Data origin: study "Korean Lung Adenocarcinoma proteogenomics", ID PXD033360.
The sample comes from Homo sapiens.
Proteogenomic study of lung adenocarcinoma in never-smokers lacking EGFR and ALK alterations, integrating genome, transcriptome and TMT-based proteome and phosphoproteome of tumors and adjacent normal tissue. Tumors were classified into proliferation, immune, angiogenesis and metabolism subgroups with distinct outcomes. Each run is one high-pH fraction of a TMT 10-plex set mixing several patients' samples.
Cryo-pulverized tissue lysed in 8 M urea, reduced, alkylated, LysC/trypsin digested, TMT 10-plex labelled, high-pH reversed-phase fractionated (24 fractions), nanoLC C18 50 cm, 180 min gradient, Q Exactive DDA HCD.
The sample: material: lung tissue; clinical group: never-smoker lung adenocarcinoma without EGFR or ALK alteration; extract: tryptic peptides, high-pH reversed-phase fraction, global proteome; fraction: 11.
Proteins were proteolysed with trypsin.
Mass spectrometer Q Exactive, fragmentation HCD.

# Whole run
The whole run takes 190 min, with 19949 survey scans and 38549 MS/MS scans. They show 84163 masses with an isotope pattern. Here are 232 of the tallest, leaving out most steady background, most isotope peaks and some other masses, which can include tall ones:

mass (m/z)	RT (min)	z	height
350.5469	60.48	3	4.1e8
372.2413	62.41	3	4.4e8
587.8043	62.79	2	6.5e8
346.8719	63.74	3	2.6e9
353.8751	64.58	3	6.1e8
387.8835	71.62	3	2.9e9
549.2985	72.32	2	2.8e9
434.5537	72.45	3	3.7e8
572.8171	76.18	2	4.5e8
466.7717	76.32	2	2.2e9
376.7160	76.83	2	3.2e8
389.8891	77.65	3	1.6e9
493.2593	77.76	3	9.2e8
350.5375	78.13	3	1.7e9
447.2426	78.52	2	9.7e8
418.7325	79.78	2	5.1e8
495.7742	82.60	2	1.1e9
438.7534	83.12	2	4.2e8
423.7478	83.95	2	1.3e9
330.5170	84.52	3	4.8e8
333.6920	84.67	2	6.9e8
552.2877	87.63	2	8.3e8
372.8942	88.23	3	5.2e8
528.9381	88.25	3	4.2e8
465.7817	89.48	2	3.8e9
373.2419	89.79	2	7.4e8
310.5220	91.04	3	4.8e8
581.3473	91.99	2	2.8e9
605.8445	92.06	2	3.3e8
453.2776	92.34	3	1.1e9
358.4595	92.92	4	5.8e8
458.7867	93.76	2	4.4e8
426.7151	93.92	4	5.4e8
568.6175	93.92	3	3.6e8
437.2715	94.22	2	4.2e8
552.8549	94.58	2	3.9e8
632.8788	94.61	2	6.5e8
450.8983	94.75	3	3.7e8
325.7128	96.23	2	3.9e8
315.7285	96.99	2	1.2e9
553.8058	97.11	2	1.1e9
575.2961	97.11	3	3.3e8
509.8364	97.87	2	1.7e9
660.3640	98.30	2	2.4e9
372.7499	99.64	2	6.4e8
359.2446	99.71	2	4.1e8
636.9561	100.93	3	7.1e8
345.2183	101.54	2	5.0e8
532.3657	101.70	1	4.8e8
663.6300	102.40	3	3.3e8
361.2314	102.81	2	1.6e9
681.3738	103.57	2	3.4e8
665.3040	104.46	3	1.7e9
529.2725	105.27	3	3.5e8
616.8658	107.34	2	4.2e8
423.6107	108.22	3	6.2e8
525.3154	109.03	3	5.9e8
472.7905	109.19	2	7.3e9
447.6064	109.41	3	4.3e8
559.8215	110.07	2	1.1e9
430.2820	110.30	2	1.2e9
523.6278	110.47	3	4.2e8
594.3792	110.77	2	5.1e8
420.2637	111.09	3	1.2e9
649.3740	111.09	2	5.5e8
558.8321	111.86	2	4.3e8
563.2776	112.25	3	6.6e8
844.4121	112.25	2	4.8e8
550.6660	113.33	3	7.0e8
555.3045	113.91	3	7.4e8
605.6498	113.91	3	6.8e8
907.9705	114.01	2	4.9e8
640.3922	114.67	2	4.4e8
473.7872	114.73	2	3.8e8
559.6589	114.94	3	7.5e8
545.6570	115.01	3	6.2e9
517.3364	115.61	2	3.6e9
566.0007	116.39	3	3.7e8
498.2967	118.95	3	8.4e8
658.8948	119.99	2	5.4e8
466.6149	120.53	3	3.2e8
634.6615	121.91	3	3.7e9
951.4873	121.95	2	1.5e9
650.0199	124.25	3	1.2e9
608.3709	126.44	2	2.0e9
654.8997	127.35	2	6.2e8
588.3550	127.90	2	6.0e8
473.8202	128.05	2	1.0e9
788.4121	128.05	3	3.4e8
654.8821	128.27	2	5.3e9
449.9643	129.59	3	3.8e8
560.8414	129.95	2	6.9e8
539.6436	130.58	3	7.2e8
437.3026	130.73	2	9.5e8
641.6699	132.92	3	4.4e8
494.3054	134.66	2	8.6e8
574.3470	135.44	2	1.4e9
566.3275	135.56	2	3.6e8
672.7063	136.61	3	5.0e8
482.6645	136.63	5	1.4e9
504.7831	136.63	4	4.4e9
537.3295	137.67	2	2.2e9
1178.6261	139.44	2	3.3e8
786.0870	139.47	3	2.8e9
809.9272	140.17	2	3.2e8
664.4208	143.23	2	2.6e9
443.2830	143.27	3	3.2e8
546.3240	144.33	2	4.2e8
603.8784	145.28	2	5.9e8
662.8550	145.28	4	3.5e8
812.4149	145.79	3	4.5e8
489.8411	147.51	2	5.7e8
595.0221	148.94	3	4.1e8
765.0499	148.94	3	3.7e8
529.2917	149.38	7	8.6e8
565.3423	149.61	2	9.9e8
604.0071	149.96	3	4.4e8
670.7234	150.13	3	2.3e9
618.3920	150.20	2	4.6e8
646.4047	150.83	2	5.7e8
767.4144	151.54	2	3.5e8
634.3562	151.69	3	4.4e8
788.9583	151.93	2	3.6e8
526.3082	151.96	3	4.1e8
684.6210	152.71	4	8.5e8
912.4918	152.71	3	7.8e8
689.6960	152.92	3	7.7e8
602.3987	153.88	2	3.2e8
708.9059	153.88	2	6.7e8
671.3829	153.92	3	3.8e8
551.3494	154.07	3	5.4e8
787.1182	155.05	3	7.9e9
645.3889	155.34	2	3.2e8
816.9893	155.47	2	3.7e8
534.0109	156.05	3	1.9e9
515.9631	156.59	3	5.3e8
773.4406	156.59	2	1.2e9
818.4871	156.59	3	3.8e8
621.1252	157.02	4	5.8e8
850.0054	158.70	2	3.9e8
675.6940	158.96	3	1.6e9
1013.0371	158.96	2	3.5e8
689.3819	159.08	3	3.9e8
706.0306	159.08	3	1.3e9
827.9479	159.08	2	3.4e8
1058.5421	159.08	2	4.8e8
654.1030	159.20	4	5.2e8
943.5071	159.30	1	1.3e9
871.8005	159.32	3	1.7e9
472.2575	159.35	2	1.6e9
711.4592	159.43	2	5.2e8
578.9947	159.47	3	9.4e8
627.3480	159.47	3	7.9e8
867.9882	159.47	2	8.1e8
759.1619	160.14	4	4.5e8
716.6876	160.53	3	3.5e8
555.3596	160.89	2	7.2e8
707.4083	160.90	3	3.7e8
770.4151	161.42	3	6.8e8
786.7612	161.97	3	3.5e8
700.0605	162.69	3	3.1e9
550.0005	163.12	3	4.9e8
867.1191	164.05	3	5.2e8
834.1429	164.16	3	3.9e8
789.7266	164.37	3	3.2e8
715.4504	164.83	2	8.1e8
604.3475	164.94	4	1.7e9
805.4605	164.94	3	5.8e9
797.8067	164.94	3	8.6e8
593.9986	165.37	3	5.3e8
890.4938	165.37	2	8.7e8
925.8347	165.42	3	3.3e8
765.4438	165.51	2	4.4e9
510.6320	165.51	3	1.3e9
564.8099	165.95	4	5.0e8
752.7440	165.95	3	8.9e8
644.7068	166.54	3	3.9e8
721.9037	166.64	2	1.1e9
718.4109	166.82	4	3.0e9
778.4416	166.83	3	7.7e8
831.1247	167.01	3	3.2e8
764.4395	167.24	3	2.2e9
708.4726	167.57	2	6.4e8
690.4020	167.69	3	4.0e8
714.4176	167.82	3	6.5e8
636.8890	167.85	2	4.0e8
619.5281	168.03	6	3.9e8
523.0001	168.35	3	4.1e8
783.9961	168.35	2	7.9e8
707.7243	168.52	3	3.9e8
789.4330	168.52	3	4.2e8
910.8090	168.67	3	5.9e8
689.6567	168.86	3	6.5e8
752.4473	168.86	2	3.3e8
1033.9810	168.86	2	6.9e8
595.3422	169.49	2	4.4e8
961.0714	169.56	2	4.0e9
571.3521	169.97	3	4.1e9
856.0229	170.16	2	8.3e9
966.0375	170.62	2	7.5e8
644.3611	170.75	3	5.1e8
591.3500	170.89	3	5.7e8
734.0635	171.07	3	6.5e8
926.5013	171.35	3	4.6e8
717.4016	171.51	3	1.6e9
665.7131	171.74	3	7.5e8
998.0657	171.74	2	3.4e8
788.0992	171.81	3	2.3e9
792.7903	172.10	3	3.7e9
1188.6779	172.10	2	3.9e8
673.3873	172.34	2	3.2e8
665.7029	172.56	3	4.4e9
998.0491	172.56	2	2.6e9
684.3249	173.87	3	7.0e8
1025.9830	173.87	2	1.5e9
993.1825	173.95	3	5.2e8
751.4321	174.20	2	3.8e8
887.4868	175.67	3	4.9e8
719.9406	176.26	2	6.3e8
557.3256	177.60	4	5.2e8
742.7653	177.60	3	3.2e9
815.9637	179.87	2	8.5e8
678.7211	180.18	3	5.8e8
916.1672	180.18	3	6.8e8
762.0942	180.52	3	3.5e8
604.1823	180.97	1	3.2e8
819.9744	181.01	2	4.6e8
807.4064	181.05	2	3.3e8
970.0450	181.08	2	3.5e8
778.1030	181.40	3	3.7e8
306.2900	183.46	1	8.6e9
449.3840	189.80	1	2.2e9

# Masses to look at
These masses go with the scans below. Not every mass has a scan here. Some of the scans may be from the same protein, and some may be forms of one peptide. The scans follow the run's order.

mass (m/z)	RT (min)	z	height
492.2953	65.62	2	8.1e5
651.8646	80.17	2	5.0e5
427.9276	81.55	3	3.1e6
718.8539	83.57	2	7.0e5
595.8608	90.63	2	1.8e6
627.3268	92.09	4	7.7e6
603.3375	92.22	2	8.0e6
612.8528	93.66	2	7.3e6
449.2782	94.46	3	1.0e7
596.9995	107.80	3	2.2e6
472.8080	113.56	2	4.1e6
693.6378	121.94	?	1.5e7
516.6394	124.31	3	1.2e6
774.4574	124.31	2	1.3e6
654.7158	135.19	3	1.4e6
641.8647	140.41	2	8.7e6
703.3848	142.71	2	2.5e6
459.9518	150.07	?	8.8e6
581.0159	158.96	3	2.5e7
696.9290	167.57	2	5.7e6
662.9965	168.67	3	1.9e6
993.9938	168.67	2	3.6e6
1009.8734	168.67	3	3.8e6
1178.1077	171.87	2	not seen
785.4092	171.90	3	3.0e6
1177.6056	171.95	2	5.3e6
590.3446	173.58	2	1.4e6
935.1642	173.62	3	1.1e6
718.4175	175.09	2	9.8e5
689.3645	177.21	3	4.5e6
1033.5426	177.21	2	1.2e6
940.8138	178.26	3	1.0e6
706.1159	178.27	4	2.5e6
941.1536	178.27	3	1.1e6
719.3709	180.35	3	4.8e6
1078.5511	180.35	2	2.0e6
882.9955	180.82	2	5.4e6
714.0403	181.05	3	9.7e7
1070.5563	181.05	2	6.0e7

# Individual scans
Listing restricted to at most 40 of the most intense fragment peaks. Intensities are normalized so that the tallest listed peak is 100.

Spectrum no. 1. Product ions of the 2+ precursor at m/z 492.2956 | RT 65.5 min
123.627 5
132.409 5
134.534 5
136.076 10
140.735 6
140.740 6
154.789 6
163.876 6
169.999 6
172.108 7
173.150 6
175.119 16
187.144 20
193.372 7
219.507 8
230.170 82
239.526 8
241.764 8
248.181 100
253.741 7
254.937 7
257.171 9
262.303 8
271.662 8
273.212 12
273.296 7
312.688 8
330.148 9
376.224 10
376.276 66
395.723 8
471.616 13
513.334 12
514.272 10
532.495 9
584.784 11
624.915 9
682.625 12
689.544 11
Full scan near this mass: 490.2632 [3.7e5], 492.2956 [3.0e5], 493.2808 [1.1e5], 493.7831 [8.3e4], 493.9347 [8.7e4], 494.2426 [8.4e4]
Annotated peaks: none made
Shortlist: no reliable match

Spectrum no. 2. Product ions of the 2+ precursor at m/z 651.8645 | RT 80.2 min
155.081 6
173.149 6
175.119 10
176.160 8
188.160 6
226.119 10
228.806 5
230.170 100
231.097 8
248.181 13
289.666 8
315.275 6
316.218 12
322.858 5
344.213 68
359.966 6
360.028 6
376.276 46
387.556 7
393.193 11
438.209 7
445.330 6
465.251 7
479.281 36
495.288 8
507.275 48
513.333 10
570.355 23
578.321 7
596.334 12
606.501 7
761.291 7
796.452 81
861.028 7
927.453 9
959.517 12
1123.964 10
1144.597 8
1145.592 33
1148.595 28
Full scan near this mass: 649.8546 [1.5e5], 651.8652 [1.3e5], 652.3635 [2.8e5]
Annotated peaks:
230.170  tag ion
316.218  a(1)
344.213  b(1)
376.276  y(1)
479.281  a(2)
507.275  b(2)
513.333  y(2)
570.355  y(3)
796.452  y(5)
927.453  b(6)
959.517  y(6)
Shortlist:
1) [TMT6plex]-NYPEGHK[TMT6plex]: 95%
Protein: NADH dehydrogenase [ubiquinone] flavoprotein 2, mitochondrial (NDUFV2, P19404)

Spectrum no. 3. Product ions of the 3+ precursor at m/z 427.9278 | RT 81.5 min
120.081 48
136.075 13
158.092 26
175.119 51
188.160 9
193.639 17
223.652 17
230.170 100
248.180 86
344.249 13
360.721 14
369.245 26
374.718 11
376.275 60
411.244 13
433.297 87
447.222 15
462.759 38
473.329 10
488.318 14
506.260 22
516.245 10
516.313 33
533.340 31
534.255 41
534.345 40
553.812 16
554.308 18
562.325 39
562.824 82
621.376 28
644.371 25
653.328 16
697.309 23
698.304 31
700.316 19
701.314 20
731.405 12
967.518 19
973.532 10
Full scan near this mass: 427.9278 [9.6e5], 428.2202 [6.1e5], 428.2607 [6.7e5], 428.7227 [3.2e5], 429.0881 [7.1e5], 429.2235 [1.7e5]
Annotated peaks:
120.081  immonium F
193.639  b(1)(2+)
230.170  tag ion
374.718  b(4)(2+)
376.275  y(1)
433.297  y(2)
516.313  b(2)-NH3
533.340  b(2)
534.345  y(3)
621.376  y(4)
644.371  b(3)-NH3
731.405  b(4)-NH3
Shortlist:
1) [TMT6plex]-RFQSTGK[TMT6plex]: 99%
Protein: Kinesin-like protein KIF21A (KIF21A, Q7Z4S6)

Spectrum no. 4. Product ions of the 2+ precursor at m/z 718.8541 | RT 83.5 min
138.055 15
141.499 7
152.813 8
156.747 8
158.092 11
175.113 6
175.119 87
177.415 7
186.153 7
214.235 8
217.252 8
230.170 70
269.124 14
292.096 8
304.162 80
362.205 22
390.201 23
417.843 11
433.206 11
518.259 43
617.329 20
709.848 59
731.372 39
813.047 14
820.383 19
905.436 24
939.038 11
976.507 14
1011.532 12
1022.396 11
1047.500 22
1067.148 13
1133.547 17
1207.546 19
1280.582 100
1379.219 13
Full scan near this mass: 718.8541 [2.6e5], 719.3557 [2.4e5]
Annotated peaks:
158.092  y(1)-NH3
175.119  y(1)
230.170  tag ion
304.162  y(2)
362.205  a(1)
390.201  b(1)
433.206  y(3)
518.259  b(2)
617.329  b(3)
709.848  parent-H2O(2+)
731.372  b(4)
820.383  y(7)
905.436  b(6)
1047.500  y(9)
1133.547  b(8)
Shortlist:
1) [TMT6plex]-C[Carbamidomethyl]QVNSSVEER: 99%
Protein: Anillin (ANLN, Q9NQW6)

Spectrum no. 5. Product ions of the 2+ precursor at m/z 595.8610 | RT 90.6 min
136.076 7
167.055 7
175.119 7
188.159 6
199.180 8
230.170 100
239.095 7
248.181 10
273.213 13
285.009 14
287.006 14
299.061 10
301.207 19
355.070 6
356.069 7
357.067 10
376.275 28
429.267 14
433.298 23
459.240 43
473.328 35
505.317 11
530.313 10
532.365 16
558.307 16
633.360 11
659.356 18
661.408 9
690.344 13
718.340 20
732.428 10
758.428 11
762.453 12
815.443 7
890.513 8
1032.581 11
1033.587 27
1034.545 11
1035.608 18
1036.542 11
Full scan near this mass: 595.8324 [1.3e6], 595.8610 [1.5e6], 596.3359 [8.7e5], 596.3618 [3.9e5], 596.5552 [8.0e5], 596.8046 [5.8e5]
Annotated peaks:
230.170  tag ion
273.213  a(1)
301.207  b(1)
376.275  y(1)
429.267  b(2)
433.298  y(2)
530.313  b(3)
532.365  y(3)
659.356  b(4)
661.408  y(4)
758.428  b(5)
762.453  y(5)
815.443  b(6)
890.513  y(6)
Shortlist:
1) [TMT6plex]-AQTEVGK[TMT6plex]: 99%
Protein: Wolframin (WFS1, O76024)

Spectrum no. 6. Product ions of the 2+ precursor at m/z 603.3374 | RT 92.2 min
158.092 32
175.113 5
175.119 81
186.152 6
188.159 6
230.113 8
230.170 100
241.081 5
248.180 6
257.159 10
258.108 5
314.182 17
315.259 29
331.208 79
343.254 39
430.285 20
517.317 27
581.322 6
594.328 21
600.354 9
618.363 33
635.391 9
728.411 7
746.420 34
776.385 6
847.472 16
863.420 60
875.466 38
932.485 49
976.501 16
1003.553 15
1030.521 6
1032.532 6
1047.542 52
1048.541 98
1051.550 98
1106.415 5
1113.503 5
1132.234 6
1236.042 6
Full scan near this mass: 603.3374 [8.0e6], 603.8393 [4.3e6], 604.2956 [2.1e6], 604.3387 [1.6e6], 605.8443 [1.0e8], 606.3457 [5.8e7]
Annotated peaks:
158.092  y(1)-NH3
175.119  y(1)
230.113  int. TQ
230.170  tag ion
257.159  y(2)-NH3
258.108  int. QE
314.182  y(3)-NH3
315.259  a(1)
331.208  y(3)
343.254  b(1)
430.285  b(2)
517.317  b(3)
594.328  parent-H2O(2+)
600.354  b(4)-H2O
618.363  b(4)
728.411  b(5)-H2O
746.420  b(5)
776.385  y(7)
847.472  a(6)
863.420  y(8)
875.466  b(6)
932.485  b(7)
Shortlist:
1) [TMT6plex]-LSSTQEGVR: 99%
Protein: Proteasome adapter and scaffold protein ECM29 (ECPAS, Q5VYK3)

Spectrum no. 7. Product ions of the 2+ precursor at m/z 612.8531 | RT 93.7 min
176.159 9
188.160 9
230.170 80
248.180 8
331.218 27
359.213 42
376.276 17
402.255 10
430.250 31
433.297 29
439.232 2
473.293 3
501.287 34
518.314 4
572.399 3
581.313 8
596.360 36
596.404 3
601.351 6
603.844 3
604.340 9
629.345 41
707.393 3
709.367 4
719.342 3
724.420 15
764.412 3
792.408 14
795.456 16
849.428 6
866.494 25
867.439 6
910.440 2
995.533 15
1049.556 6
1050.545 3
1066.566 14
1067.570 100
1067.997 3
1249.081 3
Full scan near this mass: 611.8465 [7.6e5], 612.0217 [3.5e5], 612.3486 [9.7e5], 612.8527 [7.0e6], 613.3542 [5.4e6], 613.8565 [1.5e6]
Annotated peaks:
230.170  tag ion
331.218  a(1)
359.213  b(1)
376.276  y(1)
402.255  a(2)
430.250  b(2)
433.297  y(2)
473.293  a(3)
501.287  b(3)
596.360  y(3)
601.351  a(4)
603.844  parent-H2O(2+)
604.340  parent-NH3(2+)
629.345  b(4)
707.393  y(4)-NH3
724.420  y(4)
764.412  a(5)
792.408  b(5)
795.456  y(5)
849.428  b(6)
866.494  y(6)
Shortlist:
1) [TMT6plex]-EAAQYGK[TMT6plex]: 99%
Protein: Thioredoxin reductase 1, cytoplasmic (TXNRD1, Q16881)

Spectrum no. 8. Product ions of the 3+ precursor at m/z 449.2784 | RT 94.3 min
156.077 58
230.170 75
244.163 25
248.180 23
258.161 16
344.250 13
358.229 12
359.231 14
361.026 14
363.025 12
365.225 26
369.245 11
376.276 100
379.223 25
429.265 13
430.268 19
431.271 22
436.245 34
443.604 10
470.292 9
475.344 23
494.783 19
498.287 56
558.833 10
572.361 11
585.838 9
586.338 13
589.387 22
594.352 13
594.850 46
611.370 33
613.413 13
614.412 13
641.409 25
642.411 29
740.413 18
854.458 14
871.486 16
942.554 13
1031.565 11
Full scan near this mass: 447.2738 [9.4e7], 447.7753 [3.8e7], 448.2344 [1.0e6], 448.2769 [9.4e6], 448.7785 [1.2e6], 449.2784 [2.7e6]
Annotated peaks:
230.170  tag ion
258.161  b(2)(2+)
376.276  y(1)
379.223  b(4)(2+)
436.245  b(5)(2+)
443.604  parent-NH3(3+)
475.344  y(2)
498.287  b(2)-NH3
572.361  y(3)-NH3
589.387  y(3)
611.370  b(3)-NH3
740.413  b(4)-NH3
854.458  b(5)-NH3
871.486  b(5)
942.554  y(6)-H2O
Shortlist:
1) [TMT6plex]-RELENVK[TMT6plex]: 99%
Protein: Uveal autoantigen with coiled-coil domains and ankyrin repeats (UACA, Q9BZF9)

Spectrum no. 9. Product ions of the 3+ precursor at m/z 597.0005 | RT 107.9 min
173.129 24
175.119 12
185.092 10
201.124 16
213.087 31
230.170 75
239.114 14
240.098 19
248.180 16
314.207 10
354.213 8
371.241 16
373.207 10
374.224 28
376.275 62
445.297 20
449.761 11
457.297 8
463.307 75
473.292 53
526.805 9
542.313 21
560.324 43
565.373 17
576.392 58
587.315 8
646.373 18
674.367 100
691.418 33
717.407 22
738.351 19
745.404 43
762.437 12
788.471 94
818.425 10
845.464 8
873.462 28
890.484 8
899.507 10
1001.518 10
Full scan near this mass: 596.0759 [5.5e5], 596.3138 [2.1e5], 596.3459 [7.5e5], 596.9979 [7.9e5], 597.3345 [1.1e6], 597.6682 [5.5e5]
Annotated peaks:
173.129  int. LS-CO
185.092  int. PD-CO
201.124  int. LS
213.087  int. PD
230.170  tag ion
374.224  b(2)
376.275  y(1)
445.297  a(3)
449.761  y(6)-H2O(2+)
463.307  y(2)
473.292  b(3)
542.313  b(4)-H2O
560.324  b(4)
576.392  y(3)
646.373  a(5)
674.367  b(5)
691.418  y(4)
717.407  a(6)
745.404  b(6)
788.471  y(5)
845.464  a(7)
873.462  b(7)
899.507  y(6)-NH3
1001.518  b(8)
Shortlist:
1) [TMT6plex]-GSVSNAQQPDLSK[TMT6plex]: 99%
Protein: Glucocorticoid receptor (NR3C1, P04150)

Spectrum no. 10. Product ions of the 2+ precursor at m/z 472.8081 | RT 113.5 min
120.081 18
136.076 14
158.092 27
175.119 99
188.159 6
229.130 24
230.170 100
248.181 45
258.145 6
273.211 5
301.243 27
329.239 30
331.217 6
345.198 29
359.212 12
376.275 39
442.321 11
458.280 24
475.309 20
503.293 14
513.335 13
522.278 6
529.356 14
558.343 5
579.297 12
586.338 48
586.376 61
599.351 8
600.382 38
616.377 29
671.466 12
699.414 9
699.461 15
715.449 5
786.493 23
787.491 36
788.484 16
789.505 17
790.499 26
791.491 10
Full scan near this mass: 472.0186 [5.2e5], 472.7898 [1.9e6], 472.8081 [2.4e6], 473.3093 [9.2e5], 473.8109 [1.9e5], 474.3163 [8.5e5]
Annotated peaks:
158.092  y(1)-NH3
175.119  y(1)
229.130  y(2)-NH3
230.170  tag ion
258.145  int. ISG
301.243  a(1)
329.239  b(1)
442.321  b(2)
503.293  y(5)
529.356  b(3)
586.376  b(4)
599.351  y(6)-NH3
616.377  y(6)
671.466  a(5)
699.461  b(5)
Shortlist:
1) [TMT6plex]-VISGIAR: 50%
2) [TMT6plex]-VLSGLAR: 50%
Mass alone cannot separate the I and L versions.
Protein: TRAF family member-associated NF-kappa-B activator (TANK, Q92844)

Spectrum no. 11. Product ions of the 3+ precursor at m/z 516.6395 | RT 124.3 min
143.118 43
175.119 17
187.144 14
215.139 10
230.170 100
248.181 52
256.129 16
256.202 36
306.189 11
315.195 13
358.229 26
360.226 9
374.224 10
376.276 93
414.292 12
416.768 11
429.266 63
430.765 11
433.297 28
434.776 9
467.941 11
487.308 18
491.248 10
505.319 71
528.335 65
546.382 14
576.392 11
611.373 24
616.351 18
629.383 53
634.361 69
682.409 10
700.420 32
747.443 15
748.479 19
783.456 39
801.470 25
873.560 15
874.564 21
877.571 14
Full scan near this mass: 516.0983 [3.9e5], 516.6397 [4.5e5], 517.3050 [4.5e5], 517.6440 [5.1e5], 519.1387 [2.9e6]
Annotated peaks:
187.144  int. TL-CO
215.139  int. TL
230.170  tag ion
358.229  b(1)
374.224  y(4)(2+)
376.276  y(1)
429.266  b(2)
487.308  y(2)-H2O
505.319  y(2)
528.335  b(3)
611.373  b(4)-H2O
616.351  y(3)-H2O
629.383  b(4)
634.361  y(3)
682.409  b(5)-H2O
700.420  b(5)
747.443  y(4)
783.456  b(6)-H2O
801.470  b(6)
Shortlist:
1) [TMT6plex]-QAVTATLEEK[TMT6plex]: 99%
Protein: Large ribosomal subunit protein uL13 (RPL13A, P40429) (or a close relative)

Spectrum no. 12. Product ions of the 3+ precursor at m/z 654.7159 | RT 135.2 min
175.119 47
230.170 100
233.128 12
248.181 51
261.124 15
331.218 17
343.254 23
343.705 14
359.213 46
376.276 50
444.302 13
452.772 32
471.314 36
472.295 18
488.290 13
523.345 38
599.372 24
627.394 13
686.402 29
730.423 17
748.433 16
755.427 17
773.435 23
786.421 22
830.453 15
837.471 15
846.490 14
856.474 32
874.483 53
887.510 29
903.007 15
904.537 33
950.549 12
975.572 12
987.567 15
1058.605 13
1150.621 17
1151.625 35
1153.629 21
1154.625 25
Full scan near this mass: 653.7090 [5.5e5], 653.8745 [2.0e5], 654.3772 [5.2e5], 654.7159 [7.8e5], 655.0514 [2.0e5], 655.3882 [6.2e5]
Annotated peaks:
175.119  y(1)
230.170  tag ion
233.128  int. PY-CO
261.124  int. PY
331.218  y(2)
343.254  b(1)
444.302  y(3)
452.772  y(7)(2+)
471.314  b(2)
488.290  y(8)(2+)
599.372  b(3)
627.394  y(5)-NH3
686.402  b(4)
730.423  int. PYVTLR
755.427  b(5)-H2O
773.435  b(5)
846.490  a(6)
856.474  b(6)-H2O
874.483  b(6)
887.510  y(7)-NH3
904.537  y(7)
975.572  y(8)
987.567  b(7)
1058.605  b(8)
Shortlist:
1) [TMT6plex]-LQQSSTIAPYVTLRR: 99%
Protein: Pleckstrin homology domain-containing family A member 7 (PLEKHA7, Q6IQ23)

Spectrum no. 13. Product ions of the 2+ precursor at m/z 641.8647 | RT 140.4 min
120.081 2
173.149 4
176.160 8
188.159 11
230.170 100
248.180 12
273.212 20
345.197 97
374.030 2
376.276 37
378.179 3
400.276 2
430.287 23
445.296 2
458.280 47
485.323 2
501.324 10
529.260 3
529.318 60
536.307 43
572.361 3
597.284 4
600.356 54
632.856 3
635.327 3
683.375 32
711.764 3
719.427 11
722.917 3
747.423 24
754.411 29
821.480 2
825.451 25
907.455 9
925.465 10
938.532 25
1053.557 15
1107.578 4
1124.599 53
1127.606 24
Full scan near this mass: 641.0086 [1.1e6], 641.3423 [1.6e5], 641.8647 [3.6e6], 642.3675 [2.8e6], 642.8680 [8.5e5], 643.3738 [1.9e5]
Annotated peaks:
120.081  immonium F
230.170  tag ion
345.197  b(1)
376.276  y(1)
430.287  a(2)
458.280  b(2)
501.324  a(3)
529.318  b(3)
536.307  y(2)
572.361  a(4)
600.356  b(4)
632.856  parent-H2O(2+)
683.375  y(3)
719.427  a(5)
747.423  b(5)
754.411  y(4)
825.451  y(5)
907.455  b(6)
938.532  y(6)
Shortlist:
1) [TMT6plex]-DLAAFC[Carbamidomethyl]K[TMT6plex]: 99%
Protein: Spectrin beta chain, erythrocytic (SPTB, P11277)

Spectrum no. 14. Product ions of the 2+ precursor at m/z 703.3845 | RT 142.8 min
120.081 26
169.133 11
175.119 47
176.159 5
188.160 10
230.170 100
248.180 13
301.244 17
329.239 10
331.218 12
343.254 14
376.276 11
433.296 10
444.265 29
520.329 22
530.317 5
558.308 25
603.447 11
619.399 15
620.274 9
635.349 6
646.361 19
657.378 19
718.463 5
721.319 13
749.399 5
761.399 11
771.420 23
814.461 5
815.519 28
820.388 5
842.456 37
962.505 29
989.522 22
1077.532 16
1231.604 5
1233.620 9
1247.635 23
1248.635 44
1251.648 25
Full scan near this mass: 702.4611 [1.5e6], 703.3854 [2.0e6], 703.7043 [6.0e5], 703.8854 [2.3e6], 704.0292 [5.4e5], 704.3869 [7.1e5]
Annotated peaks:
120.081  immonium F
175.119  y(1)
230.170  tag ion
301.244  a(1)
329.239  b(1)
444.265  b(2)
530.317  a(3)
558.308  b(3)
635.349  y(5)
657.378  b(4)
749.399  y(6)
771.420  b(5)
814.461  a(6)
842.456  b(6)
962.505  y(8)
989.522  b(7)
1077.532  y(9)
Shortlist:
1) [TMT6plex]-VDNVNAFIER: 99%
Protein: Spectrin beta chain, erythrocytic (SPTB, P11277)

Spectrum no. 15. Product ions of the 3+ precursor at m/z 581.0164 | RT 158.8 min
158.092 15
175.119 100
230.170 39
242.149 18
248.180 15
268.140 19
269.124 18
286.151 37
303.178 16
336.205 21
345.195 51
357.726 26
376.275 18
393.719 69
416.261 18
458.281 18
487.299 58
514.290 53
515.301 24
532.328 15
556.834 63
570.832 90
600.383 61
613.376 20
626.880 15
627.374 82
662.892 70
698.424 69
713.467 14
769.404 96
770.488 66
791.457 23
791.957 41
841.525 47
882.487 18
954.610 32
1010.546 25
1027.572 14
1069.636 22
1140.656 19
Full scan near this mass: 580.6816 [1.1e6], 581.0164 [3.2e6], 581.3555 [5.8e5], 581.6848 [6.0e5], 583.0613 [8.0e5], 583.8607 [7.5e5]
Annotated peaks:
158.092  y(1)-NH3
175.119  y(1)
230.170  tag ion
242.149  int. IQ
286.151  y(2)-NH3
303.178  y(2)
336.205  b(4)(2+)
345.195  b(1)
393.719  b(5)(2+)
416.261  y(3)
458.281  b(2)
487.299  y(4)
514.290  b(8)(2+)
515.301  b(3)
570.832  b(9)(2+)
600.383  y(5)
613.376  y(11)(2+)
627.374  b(10)(2+)
662.892  b(11)(2+)
698.424  y(13)(2+)
713.467  y(6)
769.404  b(5)-NH3
770.488  y(7)
841.525  y(8)
882.487  b(6)-NH3
954.610  y(9)
1010.546  b(8)-NH3
1027.572  b(8)
1069.636  y(10)
1140.656  b(9)
Shortlist:
1) [TMT6plex]-DLGRDLAGIIAIQR as its M+1 isotope: 99%
Protein: Spectrin beta chain, erythrocytic (SPTB, P11277)

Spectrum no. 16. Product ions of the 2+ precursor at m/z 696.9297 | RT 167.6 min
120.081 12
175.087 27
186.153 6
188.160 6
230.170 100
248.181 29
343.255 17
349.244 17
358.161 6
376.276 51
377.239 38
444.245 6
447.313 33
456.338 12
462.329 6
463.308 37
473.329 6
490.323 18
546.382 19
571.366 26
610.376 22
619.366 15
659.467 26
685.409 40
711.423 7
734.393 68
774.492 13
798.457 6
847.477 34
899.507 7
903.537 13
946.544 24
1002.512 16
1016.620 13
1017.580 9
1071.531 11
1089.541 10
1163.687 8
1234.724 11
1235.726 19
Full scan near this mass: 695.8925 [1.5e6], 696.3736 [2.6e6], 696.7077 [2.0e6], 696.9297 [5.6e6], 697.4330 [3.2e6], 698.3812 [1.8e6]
Annotated peaks:
120.081  immonium F
230.170  tag ion
349.244  a(1)
358.161  int. LED
376.276  y(1)
377.239  b(1)
447.313  y(2)
462.329  a(2)
490.323  b(2)
546.382  y(3)
619.366  b(3)
659.467  y(4)
734.393  b(4)
774.492  y(5)
847.477  b(5)
903.537  y(6)
946.544  b(6)
1016.620  y(7)
1017.580  b(7)
Shortlist:
1) [TMT6plex]-FLEDLVAK[TMT6plex]: 99%
Protein: Uncharacterized protein C14orf119 (C14orf119, Q9NWQ9)

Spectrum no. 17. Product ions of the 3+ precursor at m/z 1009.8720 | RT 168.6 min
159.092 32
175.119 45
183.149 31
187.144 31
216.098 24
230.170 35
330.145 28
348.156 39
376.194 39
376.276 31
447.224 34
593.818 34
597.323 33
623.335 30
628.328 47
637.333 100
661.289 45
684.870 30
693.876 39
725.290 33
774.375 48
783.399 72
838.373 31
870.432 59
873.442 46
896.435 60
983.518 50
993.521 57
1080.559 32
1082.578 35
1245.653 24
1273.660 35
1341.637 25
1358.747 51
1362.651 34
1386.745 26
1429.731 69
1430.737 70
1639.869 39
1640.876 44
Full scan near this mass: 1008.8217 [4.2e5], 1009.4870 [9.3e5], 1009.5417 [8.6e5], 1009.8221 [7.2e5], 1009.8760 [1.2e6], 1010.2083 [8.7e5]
Annotated peaks:
175.119  y(1)
230.170  tag ion
330.145  int. PSY-H2O
348.156  int. PSY
447.224  int. PSYV
593.818  b(9)(2+)
628.328  b(10)-H2O(2+)
637.333  b(10)(2+)
684.870  b(11)-H2O(2+)
693.876  b(11)(2+)
783.399  y(7)
870.432  y(8)
983.518  y(9)
1082.578  y(10)
1245.653  y(11)
1273.660  b(10)
1358.747  a(11)
1386.745  b(11)
1429.731  y(13)
1430.737  y(13)+i
1639.869  y(15)
1640.876  y(15)+i
Shortlist:
1) [TMT6plex]-DSREEAVLGSIPLPSYVISPVAPEDR as its M+2 isotope: 90%
Protein: Pleckstrin homology domain-containing family A member 7 (PLEKHA7, Q6IQ23)

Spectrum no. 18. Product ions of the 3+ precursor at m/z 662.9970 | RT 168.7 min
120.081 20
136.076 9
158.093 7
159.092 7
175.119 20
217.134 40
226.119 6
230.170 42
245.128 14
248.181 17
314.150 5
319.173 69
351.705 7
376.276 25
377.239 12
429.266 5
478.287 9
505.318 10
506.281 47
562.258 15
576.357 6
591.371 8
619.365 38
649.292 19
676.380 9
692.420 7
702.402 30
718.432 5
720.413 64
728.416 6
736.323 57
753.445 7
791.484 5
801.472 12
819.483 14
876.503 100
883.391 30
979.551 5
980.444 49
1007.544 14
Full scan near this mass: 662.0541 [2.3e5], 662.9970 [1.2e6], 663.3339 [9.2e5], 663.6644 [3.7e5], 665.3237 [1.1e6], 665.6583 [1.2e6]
Annotated peaks:
120.081  immonium F
158.093  y(1)-NH3
175.119  y(1)
217.134  int. PF-CO
230.170  tag ion
245.128  int. PF
319.173  y(3)
377.239  b(1)
478.287  a(2)
506.281  b(2)
562.258  y(6)
591.371  a(3)
619.365  b(3)
649.292  y(7)
692.420  a(4)
702.402  b(4)-H2O
720.413  b(4)
736.323  y(8)
791.484  a(5)
801.472  b(5)-H2O
819.483  b(5)
876.503  b(6)
883.391  y(9)
979.551  a(7)
980.444  y(10)
1007.544  b(7)
Shortlist:
1) [TMT6plex]-FEITVGMPFSSGADGSR: 99%
Protein: Wolframin (WFS1, O76024)

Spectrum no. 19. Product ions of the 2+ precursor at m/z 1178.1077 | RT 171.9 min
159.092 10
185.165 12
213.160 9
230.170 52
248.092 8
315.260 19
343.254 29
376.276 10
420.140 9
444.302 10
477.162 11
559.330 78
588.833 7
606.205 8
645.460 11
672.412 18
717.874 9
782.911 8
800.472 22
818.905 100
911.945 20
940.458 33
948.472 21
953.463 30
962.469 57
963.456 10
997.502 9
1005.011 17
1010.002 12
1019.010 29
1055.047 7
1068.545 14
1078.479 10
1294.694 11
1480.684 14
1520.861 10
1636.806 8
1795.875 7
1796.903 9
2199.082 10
Annotated peaks:
159.092  immonium W
185.165  int. IV-CO
213.160  int. IV
230.170  tag ion
315.260  a(1)
343.254  b(1)
444.302  b(2)
559.330  b(3)
672.412  b(4)
717.874  b(10)(2+)
800.472  b(5)
818.905  b(12)(2+)
911.945  b(13)(2+)
953.463  b(14)-H2O(2+)
962.469  b(14)(2+)
1010.002  b(15)-H2O(2+)
1019.010  b(15)(2+)
1068.545  b(16)(2+)
1636.806  b(12)
1795.875  y(15)
Shortlist:
1) [TMT6plex]-LTDIQYGREESDWTIVLS as its M+1 isotope: 99%
Protein: Branched-chain-amino-acid aminotransferase, cytosolic (BCAT1, P54687)

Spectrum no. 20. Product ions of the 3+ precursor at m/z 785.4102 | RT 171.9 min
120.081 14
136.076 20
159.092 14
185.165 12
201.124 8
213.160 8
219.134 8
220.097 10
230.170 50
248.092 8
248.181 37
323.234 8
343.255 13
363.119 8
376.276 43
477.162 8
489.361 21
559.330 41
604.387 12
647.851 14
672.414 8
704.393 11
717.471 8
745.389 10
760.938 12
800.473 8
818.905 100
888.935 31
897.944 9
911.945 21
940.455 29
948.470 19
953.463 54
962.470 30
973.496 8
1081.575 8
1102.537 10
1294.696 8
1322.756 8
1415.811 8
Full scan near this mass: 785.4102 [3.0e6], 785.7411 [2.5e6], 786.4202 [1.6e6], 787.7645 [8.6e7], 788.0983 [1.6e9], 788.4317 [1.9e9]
Annotated peaks:
136.076  immonium Y
159.092  immonium W
185.165  int. IV-CO
201.124  y(2)-H2O
213.160  int. IV
219.134  y(2)
230.170  tag ion
343.255  b(1)
559.330  b(3)
672.414  b(4)
800.473  b(5)
818.905  b(12)(2+)
911.945  b(13)(2+)
953.463  b(14)-H2O(2+)
962.470  b(14)(2+)
Shortlist:
1) [TMT6plex]-LTDIQYGREESDWTIVLS: 90%
Protein: Branched-chain-amino-acid aminotransferase, cytosolic (BCAT1, P54687)

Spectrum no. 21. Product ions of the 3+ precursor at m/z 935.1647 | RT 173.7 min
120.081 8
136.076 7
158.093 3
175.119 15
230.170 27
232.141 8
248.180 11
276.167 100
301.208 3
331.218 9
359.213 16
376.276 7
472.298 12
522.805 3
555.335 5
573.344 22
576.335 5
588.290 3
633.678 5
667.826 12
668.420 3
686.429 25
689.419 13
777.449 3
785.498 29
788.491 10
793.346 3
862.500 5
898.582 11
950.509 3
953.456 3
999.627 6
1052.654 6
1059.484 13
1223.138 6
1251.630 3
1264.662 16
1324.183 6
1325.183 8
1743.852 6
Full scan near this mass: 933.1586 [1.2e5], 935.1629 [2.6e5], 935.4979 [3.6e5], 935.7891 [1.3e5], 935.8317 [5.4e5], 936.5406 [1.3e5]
Annotated peaks:
158.093  y(1)-NH3
175.119  y(1)
230.170  tag ion
276.167  y(2)
331.218  a(1)
359.213  b(1)
472.298  b(2)
555.335  b(3)-H2O
573.344  b(3)
667.826  y(11)(2+)
668.420  b(4)-H2O
686.429  b(4)
785.498  b(5)
793.346  y(6)
898.582  b(6)
953.456  y(17)(2+)
999.627  b(7)
1052.654  b(8)-H2O
1223.138  y(22)(2+)
1264.662  b(21)(2+)
Shortlist:
1) [TMT6plex]-ELTLVLTAIGNDTANRVWESDTR: 99%
Protein: Arf-GAP with GTPase, ANK repeat and PH domain-containing protein 2 (AGAP2, Q99490)

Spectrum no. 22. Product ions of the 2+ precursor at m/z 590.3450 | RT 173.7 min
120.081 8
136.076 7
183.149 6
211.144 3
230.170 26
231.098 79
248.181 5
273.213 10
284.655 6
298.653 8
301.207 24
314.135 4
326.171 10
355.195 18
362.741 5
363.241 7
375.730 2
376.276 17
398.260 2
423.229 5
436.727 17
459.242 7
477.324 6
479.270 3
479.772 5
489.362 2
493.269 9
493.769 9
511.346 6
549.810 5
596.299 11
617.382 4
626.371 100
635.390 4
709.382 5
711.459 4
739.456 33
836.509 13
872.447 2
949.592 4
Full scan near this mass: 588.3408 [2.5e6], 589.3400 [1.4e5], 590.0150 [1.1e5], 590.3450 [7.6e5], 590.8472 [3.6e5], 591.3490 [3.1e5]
Annotated peaks:
183.149  int. PL-CO
211.144  int. PL
230.170  tag ion
231.098  y(2)
273.213  a(1)
301.207  b(1)
326.171  y(3)-H2O
398.260  b(2)
423.229  y(4)-H2O
511.346  b(3)
626.371  b(4)
711.459  a(5)
739.456  b(5)
836.509  b(6)
949.592  b(7)
Shortlist:
1) [TMT6plex]-APLDIPIPD: 99%
Protein: Proteasome activator complex subunit 2 (PSME2, Q9UL46)

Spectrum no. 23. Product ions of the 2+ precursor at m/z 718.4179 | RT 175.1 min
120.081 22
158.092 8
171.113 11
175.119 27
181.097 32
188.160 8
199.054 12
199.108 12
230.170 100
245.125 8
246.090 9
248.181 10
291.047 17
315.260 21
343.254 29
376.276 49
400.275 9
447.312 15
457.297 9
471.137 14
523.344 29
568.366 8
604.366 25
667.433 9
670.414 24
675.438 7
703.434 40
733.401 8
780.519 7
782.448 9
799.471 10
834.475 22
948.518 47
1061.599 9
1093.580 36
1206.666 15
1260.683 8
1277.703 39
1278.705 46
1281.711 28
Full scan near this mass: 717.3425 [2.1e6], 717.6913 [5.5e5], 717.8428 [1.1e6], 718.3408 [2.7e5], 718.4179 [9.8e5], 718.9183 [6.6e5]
Annotated peaks:
120.081  immonium F
158.092  y(1)-NH3
175.119  y(1)
230.170  tag ion
245.125  y(2)-NH3
315.260  a(1)
343.254  b(1)
400.275  b(2)
457.297  b(3)
604.366  b(4)
675.438  a(5)
703.434  b(5)
733.401  y(6)
834.475  b(6)
948.518  b(7)
1061.599  b(8)
1093.580  y(10)
Shortlist:
1) [TMT6plex]-LGGFVMNILSR: 99%
Protein: Symplekin (SYMPK, Q92797)

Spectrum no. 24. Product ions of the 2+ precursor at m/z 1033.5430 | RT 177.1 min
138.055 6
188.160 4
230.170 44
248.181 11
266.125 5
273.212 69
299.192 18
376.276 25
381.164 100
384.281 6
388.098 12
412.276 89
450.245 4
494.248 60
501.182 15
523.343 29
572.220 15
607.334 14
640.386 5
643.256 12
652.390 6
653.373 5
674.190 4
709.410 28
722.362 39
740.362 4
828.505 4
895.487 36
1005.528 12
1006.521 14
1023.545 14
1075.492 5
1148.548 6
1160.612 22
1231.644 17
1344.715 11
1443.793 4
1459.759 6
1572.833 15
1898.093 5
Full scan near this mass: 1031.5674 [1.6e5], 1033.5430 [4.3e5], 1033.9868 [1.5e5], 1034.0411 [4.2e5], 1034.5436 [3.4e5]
Annotated peaks:
230.170  tag ion
266.125  int. HQ
376.276  y(1)
381.164  b(1)
450.245  int. LAHQ
494.248  b(2)
523.343  y(2)
607.334  b(3)
652.390  y(3)
709.410  y(4)
722.362  b(4)
895.487  y(5)
1005.528  y(6)-H2O
1006.521  y(6)-NH3
1023.545  y(6)
1160.612  y(7)
1231.644  y(8)
1344.715  y(9)
1459.759  y(10)
1572.833  y(11)
Shortlist:
1) [TMT6plex]-C[Trioxidation]ILDLAHQWGEFK[TMT6plex]: 90%
Protein: Branched-chain-amino-acid aminotransferase, cytosolic (BCAT1, P54687)

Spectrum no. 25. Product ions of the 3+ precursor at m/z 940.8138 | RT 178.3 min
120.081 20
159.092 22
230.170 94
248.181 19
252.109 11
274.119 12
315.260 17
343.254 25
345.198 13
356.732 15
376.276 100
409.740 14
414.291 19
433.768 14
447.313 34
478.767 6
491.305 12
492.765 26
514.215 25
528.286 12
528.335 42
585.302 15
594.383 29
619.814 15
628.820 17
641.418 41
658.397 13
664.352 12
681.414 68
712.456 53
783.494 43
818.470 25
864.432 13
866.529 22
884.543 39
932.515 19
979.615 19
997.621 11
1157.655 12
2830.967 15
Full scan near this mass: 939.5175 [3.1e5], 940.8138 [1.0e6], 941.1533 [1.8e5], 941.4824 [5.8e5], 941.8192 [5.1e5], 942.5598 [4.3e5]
Annotated peaks:
120.081  immonium F
159.092  immonium W
230.170  tag ion
252.109  int. NH
274.119  int. SW
315.260  a(1)
343.254  b(1)
376.276  y(1)
409.740  y(5)(2+)
414.291  b(2)
447.313  y(2)
528.335  b(3)
594.383  y(3)
641.418  b(4)
681.414  y(4)
712.456  b(5)
783.494  b(6)
818.470  y(5)
866.529  b(7)-H2O
884.543  b(7)
932.515  y(6)
979.615  b(8)-H2O
997.621  b(8)
1157.655  b(9)
Shortlist:
1) [TMT6plex]-LANLAATIC[Carbamidomethyl]SWEDDVNHSFAK[TMT6plex]: 99%
Protein: Anillin (ANLN, Q9NQW6)

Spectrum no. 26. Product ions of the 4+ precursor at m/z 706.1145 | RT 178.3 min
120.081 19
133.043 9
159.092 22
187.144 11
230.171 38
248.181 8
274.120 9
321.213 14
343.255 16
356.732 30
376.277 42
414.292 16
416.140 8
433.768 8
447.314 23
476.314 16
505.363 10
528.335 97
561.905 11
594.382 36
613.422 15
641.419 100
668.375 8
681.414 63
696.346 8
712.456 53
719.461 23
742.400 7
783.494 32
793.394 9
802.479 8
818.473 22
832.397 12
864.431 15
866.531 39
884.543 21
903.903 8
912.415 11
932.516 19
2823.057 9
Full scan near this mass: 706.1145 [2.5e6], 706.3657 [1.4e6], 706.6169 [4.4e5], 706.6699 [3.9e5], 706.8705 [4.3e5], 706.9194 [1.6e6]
Annotated peaks:
120.081  immonium F
133.043  immonium C(cam)
159.092  immonium W
230.171  tag ion
274.120  int. SW
343.255  b(1)
376.277  y(1)
414.292  b(2)
447.314  y(2)
528.335  b(3)
594.382  y(3)
613.422  a(4)
641.419  b(4)
681.414  y(4)
712.456  b(5)
783.494  b(6)
818.473  y(5)
832.397  y(12)(2+)
866.531  b(7)-H2O
884.543  b(7)
903.903  y(13)-NH3(2+)
912.415  y(13)(2+)
932.516  y(6)
Shortlist:
1) [TMT6plex]-LANLAATIC[Carbamidomethyl]SWEDDVNHSFAK[TMT6plex] as its M+1 isotope: 99%
Protein: Anillin (ANLN, Q9NQW6)

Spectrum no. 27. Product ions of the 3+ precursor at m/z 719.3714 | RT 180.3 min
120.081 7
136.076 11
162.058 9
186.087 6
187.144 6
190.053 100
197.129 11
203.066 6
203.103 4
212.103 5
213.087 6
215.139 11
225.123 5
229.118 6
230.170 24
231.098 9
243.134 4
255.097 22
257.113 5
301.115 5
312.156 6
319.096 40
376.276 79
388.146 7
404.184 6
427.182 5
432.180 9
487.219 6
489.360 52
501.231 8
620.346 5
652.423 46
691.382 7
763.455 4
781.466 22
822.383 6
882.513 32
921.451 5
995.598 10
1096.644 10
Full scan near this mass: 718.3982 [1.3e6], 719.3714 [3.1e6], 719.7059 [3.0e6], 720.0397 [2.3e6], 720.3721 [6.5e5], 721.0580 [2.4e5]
Annotated peaks:
136.076  immonium Y
162.058  a(1)
186.087  int. AN
187.144  int. TL-CO
190.053  b(1)
197.129  int. TL-H2O
203.066  int. SD
203.103  int. TE-CO
213.087  int. TE-H2O
215.139  int. TL
225.123  int. EL-H2O
230.170  tag ion
231.098  int. TE
243.134  int. EL
255.097  b(2)-CH4SO
301.115  int. DAN
319.096  b(2)
376.276  y(1)
388.146  int. SDAN
404.184  a(3)
432.180  b(3)
489.360  y(2)
652.423  y(3)
763.455  y(4)-H2O
781.466  y(4)
882.513  y(5)
995.598  y(6)
1096.644  y(7)
Shortlist:
1) [Acetyl]-M[Oxidation]ELSDANLQTLTEYLK[TMT6plex]: 99%
Protein: Exportin-2 (CSE1L, P55060)

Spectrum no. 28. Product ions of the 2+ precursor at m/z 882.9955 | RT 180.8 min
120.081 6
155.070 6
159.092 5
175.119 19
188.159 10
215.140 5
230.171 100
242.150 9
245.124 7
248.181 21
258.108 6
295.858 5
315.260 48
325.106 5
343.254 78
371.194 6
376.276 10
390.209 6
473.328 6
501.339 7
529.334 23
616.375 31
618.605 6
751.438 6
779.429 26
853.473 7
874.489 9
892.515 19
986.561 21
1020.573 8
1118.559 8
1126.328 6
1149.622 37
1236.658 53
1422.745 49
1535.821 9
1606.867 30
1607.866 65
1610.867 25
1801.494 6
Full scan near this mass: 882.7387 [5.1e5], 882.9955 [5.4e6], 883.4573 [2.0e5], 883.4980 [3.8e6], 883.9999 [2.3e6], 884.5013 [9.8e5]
Annotated peaks:
159.092  immonium W
175.119  y(1)
230.171  tag ion
242.150  int. LQ
245.124  y(2)-NH3
258.108  int. QE
315.260  a(1)
343.254  b(1)
371.194  int. LQE
390.209  y(3)
501.339  a(2)
529.334  b(2)
751.438  a(4)
779.429  b(4)
874.489  parent-NH3(2+)
892.515  b(5)
986.561  y(8)
1020.573  b(6)
1149.622  b(7)
1236.658  y(10)
1422.745  y(11)
Shortlist:
1) [TMT6plex]-LWSYLQELLQSR: 99%
Protein: Spectrin beta chain, erythrocytic (SPTB, P11277)

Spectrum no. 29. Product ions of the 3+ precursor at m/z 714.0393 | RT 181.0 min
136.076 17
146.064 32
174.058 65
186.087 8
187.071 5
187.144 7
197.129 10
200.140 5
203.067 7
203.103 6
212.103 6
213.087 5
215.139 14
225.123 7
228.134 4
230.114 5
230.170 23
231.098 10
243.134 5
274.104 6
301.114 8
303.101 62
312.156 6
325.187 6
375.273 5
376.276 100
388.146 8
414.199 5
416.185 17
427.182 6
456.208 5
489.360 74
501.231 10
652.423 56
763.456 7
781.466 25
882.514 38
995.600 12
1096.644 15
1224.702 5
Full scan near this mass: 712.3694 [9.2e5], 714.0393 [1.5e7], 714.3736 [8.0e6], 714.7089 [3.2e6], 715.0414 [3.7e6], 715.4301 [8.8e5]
Relative to scan 27, the neutral mass is about 16.00 Da lighter. Shared peaks include scan 27's y(1), y(2), y(3), y(4), y(5), y(6) and y(7). Moved by the same mass: scan 27's b(1) to 174.058, b(2) to 303.101, b(3) to 416.185.
Annotated peaks:
136.076  immonium Y
146.064  a(1)
174.058  b(1)
186.087  int. AN
187.071  int. DA
187.144  int. TL-CO
197.129  int. TL-H2O
200.140  int. NL-CO
203.067  int. SD
203.103  int. TE-CO
212.103  int. QT-H2O
213.087  int. TE-H2O
215.139  int. TL
225.123  int. EL-H2O
228.134  int. NL
230.114  int. QT
230.170  tag ion
231.098  int. TE
243.134  int. EL
274.104  int. SDA
301.114  int. DAN
303.101  b(2)
376.276  y(1)
388.146  int. SDAN
414.199  int. DANL
416.185  b(3)
489.360  y(2)
652.423  y(3)
763.456  y(4)-H2O
781.466  y(4)
882.514  y(5)
995.600  y(6)
1096.644  y(7)
1224.702  y(8)
Shortlist:
1) [Acetyl]-MELSDANLQTLTEYLK[TMT6plex]: 99%
Protein: Exportin-2 (CSE1L, P55060)

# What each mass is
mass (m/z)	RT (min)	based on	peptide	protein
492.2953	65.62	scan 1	unassigned	-
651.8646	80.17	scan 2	[TMT6plex]-NYPEGHK[TMT6plex]	NDUFV2
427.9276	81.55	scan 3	[TMT6plex]-RFQSTGK[TMT6plex]	KIF21A
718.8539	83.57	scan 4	[TMT6plex]-C[Carbamidomethyl]QVNSSVEER	ANLN
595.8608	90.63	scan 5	[TMT6plex]-AQTEVGK[TMT6plex]	WFS1
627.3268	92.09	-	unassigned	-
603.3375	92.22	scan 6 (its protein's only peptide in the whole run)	[TMT6plex]-LSSTQEGVR	ECPAS (rests on one peptide)
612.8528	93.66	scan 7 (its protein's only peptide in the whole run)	[TMT6plex]-EAAQYGK[TMT6plex]	TXNRD1 (rests on one peptide)
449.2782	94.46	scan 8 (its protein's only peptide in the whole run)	[TMT6plex]-RELENVK[TMT6plex]	UACA (rests on one peptide)
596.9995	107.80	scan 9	[TMT6plex]-GSVSNAQQPDLSK[TMT6plex]	NR3C1
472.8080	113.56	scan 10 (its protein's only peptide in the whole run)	[TMT6plex]-VISGIAR (I or L uncertain)	TANK (rests on one peptide)
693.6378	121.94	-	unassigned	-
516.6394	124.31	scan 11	[TMT6plex]-QAVTATLEEK[TMT6plex]	RPL13A (or a close relative)
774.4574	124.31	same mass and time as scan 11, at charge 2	[TMT6plex]-QAVTATLEEK[TMT6plex]	RPL13A (or a close relative)
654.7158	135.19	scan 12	[TMT6plex]-LQQSSTIAPYVTLRR	PLEKHA7
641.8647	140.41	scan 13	[TMT6plex]-DLAAFC[Carbamidomethyl]K[TMT6plex]	SPTB
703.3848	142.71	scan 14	[TMT6plex]-VDNVNAFIER	SPTB
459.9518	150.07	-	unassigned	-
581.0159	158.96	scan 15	[TMT6plex]-DLGRDLAGIIAIQR as its M+1 isotope	SPTB
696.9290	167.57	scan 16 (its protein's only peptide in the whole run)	[TMT6plex]-FLEDLVAK[TMT6plex]	C14orf119 (rests on one peptide)
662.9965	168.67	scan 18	[TMT6plex]-FEITVGMPFSSGADGSR	WFS1
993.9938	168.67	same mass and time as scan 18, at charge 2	[TMT6plex]-FEITVGMPFSSGADGSR	WFS1
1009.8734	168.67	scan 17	[TMT6plex]-DSREEAVLGSIPLPSYVISPVAPEDR as its M+2 isotope	PLEKHA7
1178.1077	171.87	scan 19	[TMT6plex]-LTDIQYGREESDWTIVLS as its M+1 isotope	BCAT1
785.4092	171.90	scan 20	[TMT6plex]-LTDIQYGREESDWTIVLS	BCAT1
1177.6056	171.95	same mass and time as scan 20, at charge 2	[TMT6plex]-LTDIQYGREESDWTIVLS	BCAT1
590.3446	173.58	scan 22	[TMT6plex]-APLDIPIPD	PSME2
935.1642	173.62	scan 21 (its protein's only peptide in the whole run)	[TMT6plex]-ELTLVLTAIGNDTANRVWESDTR	AGAP2 (rests on one peptide)
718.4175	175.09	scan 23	[TMT6plex]-LGGFVMNILSR	SYMPK
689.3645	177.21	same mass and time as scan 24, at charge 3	[TMT6plex]-C[Trioxidation]ILDLAHQWGEFK[TMT6plex]	BCAT1
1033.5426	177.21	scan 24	[TMT6plex]-C[Trioxidation]ILDLAHQWGEFK[TMT6plex]	BCAT1
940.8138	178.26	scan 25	[TMT6plex]-LANLAATIC[Carbamidomethyl]SWEDDVNHSFAK[TMT6plex]	ANLN
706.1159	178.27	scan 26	[TMT6plex]-LANLAATIC[Carbamidomethyl]SWEDDVNHSFAK[TMT6plex] as its M+1 isotope	ANLN
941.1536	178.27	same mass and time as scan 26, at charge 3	[TMT6plex]-LANLAATIC[Carbamidomethyl]SWEDDVNHSFAK[TMT6plex] as its M+1 isotope	ANLN
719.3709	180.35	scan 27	[Acetyl]-M[Oxidation]ELSDANLQTLTEYLK[TMT6plex]	CSE1L
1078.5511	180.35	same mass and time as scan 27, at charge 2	[Acetyl]-M[Oxidation]ELSDANLQTLTEYLK[TMT6plex]	CSE1L
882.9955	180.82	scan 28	[TMT6plex]-LWSYLQELLQSR	SPTB
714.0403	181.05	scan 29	[Acetyl]-MELSDANLQTLTEYLK[TMT6plex]	CSE1L
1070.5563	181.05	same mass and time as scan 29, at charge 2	[Acetyl]-MELSDANLQTLTEYLK[TMT6plex]	CSE1L

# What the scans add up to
- Scans 4, 25 and 26: 2 peptides of Anillin (ANLN, Q9NQW6). These scans cover residues 202-222 and 978-987 of its 1124 residues.
- Scans 5 and 18: 2 peptides of Wolframin (WFS1, O76024). These scans cover residues 102-108 and 775-791 of its 890 residues.
- Scans 12 and 17: 2 peptides of Pleckstrin homology domain-containing family A member 7 (PLEKHA7, Q6IQ23). These scans cover residues 199-224 and 1026-1040 of its 1121 residues.
- Scans 13, 14, 15 and 28: 4 peptides of Spectrin beta chain, erythrocytic (SPTB, P11277). These scans cover residues 509-520, 730-736, 982-995 and 1747-1756 of its 2137 residues.
- Scans 19, 20 and 24: 2 peptides of Branched-chain-amino-acid aminotransferase, cytosolic (BCAT1, P54687). These scans cover residues 293-305 and 369-386 of its 386 residues.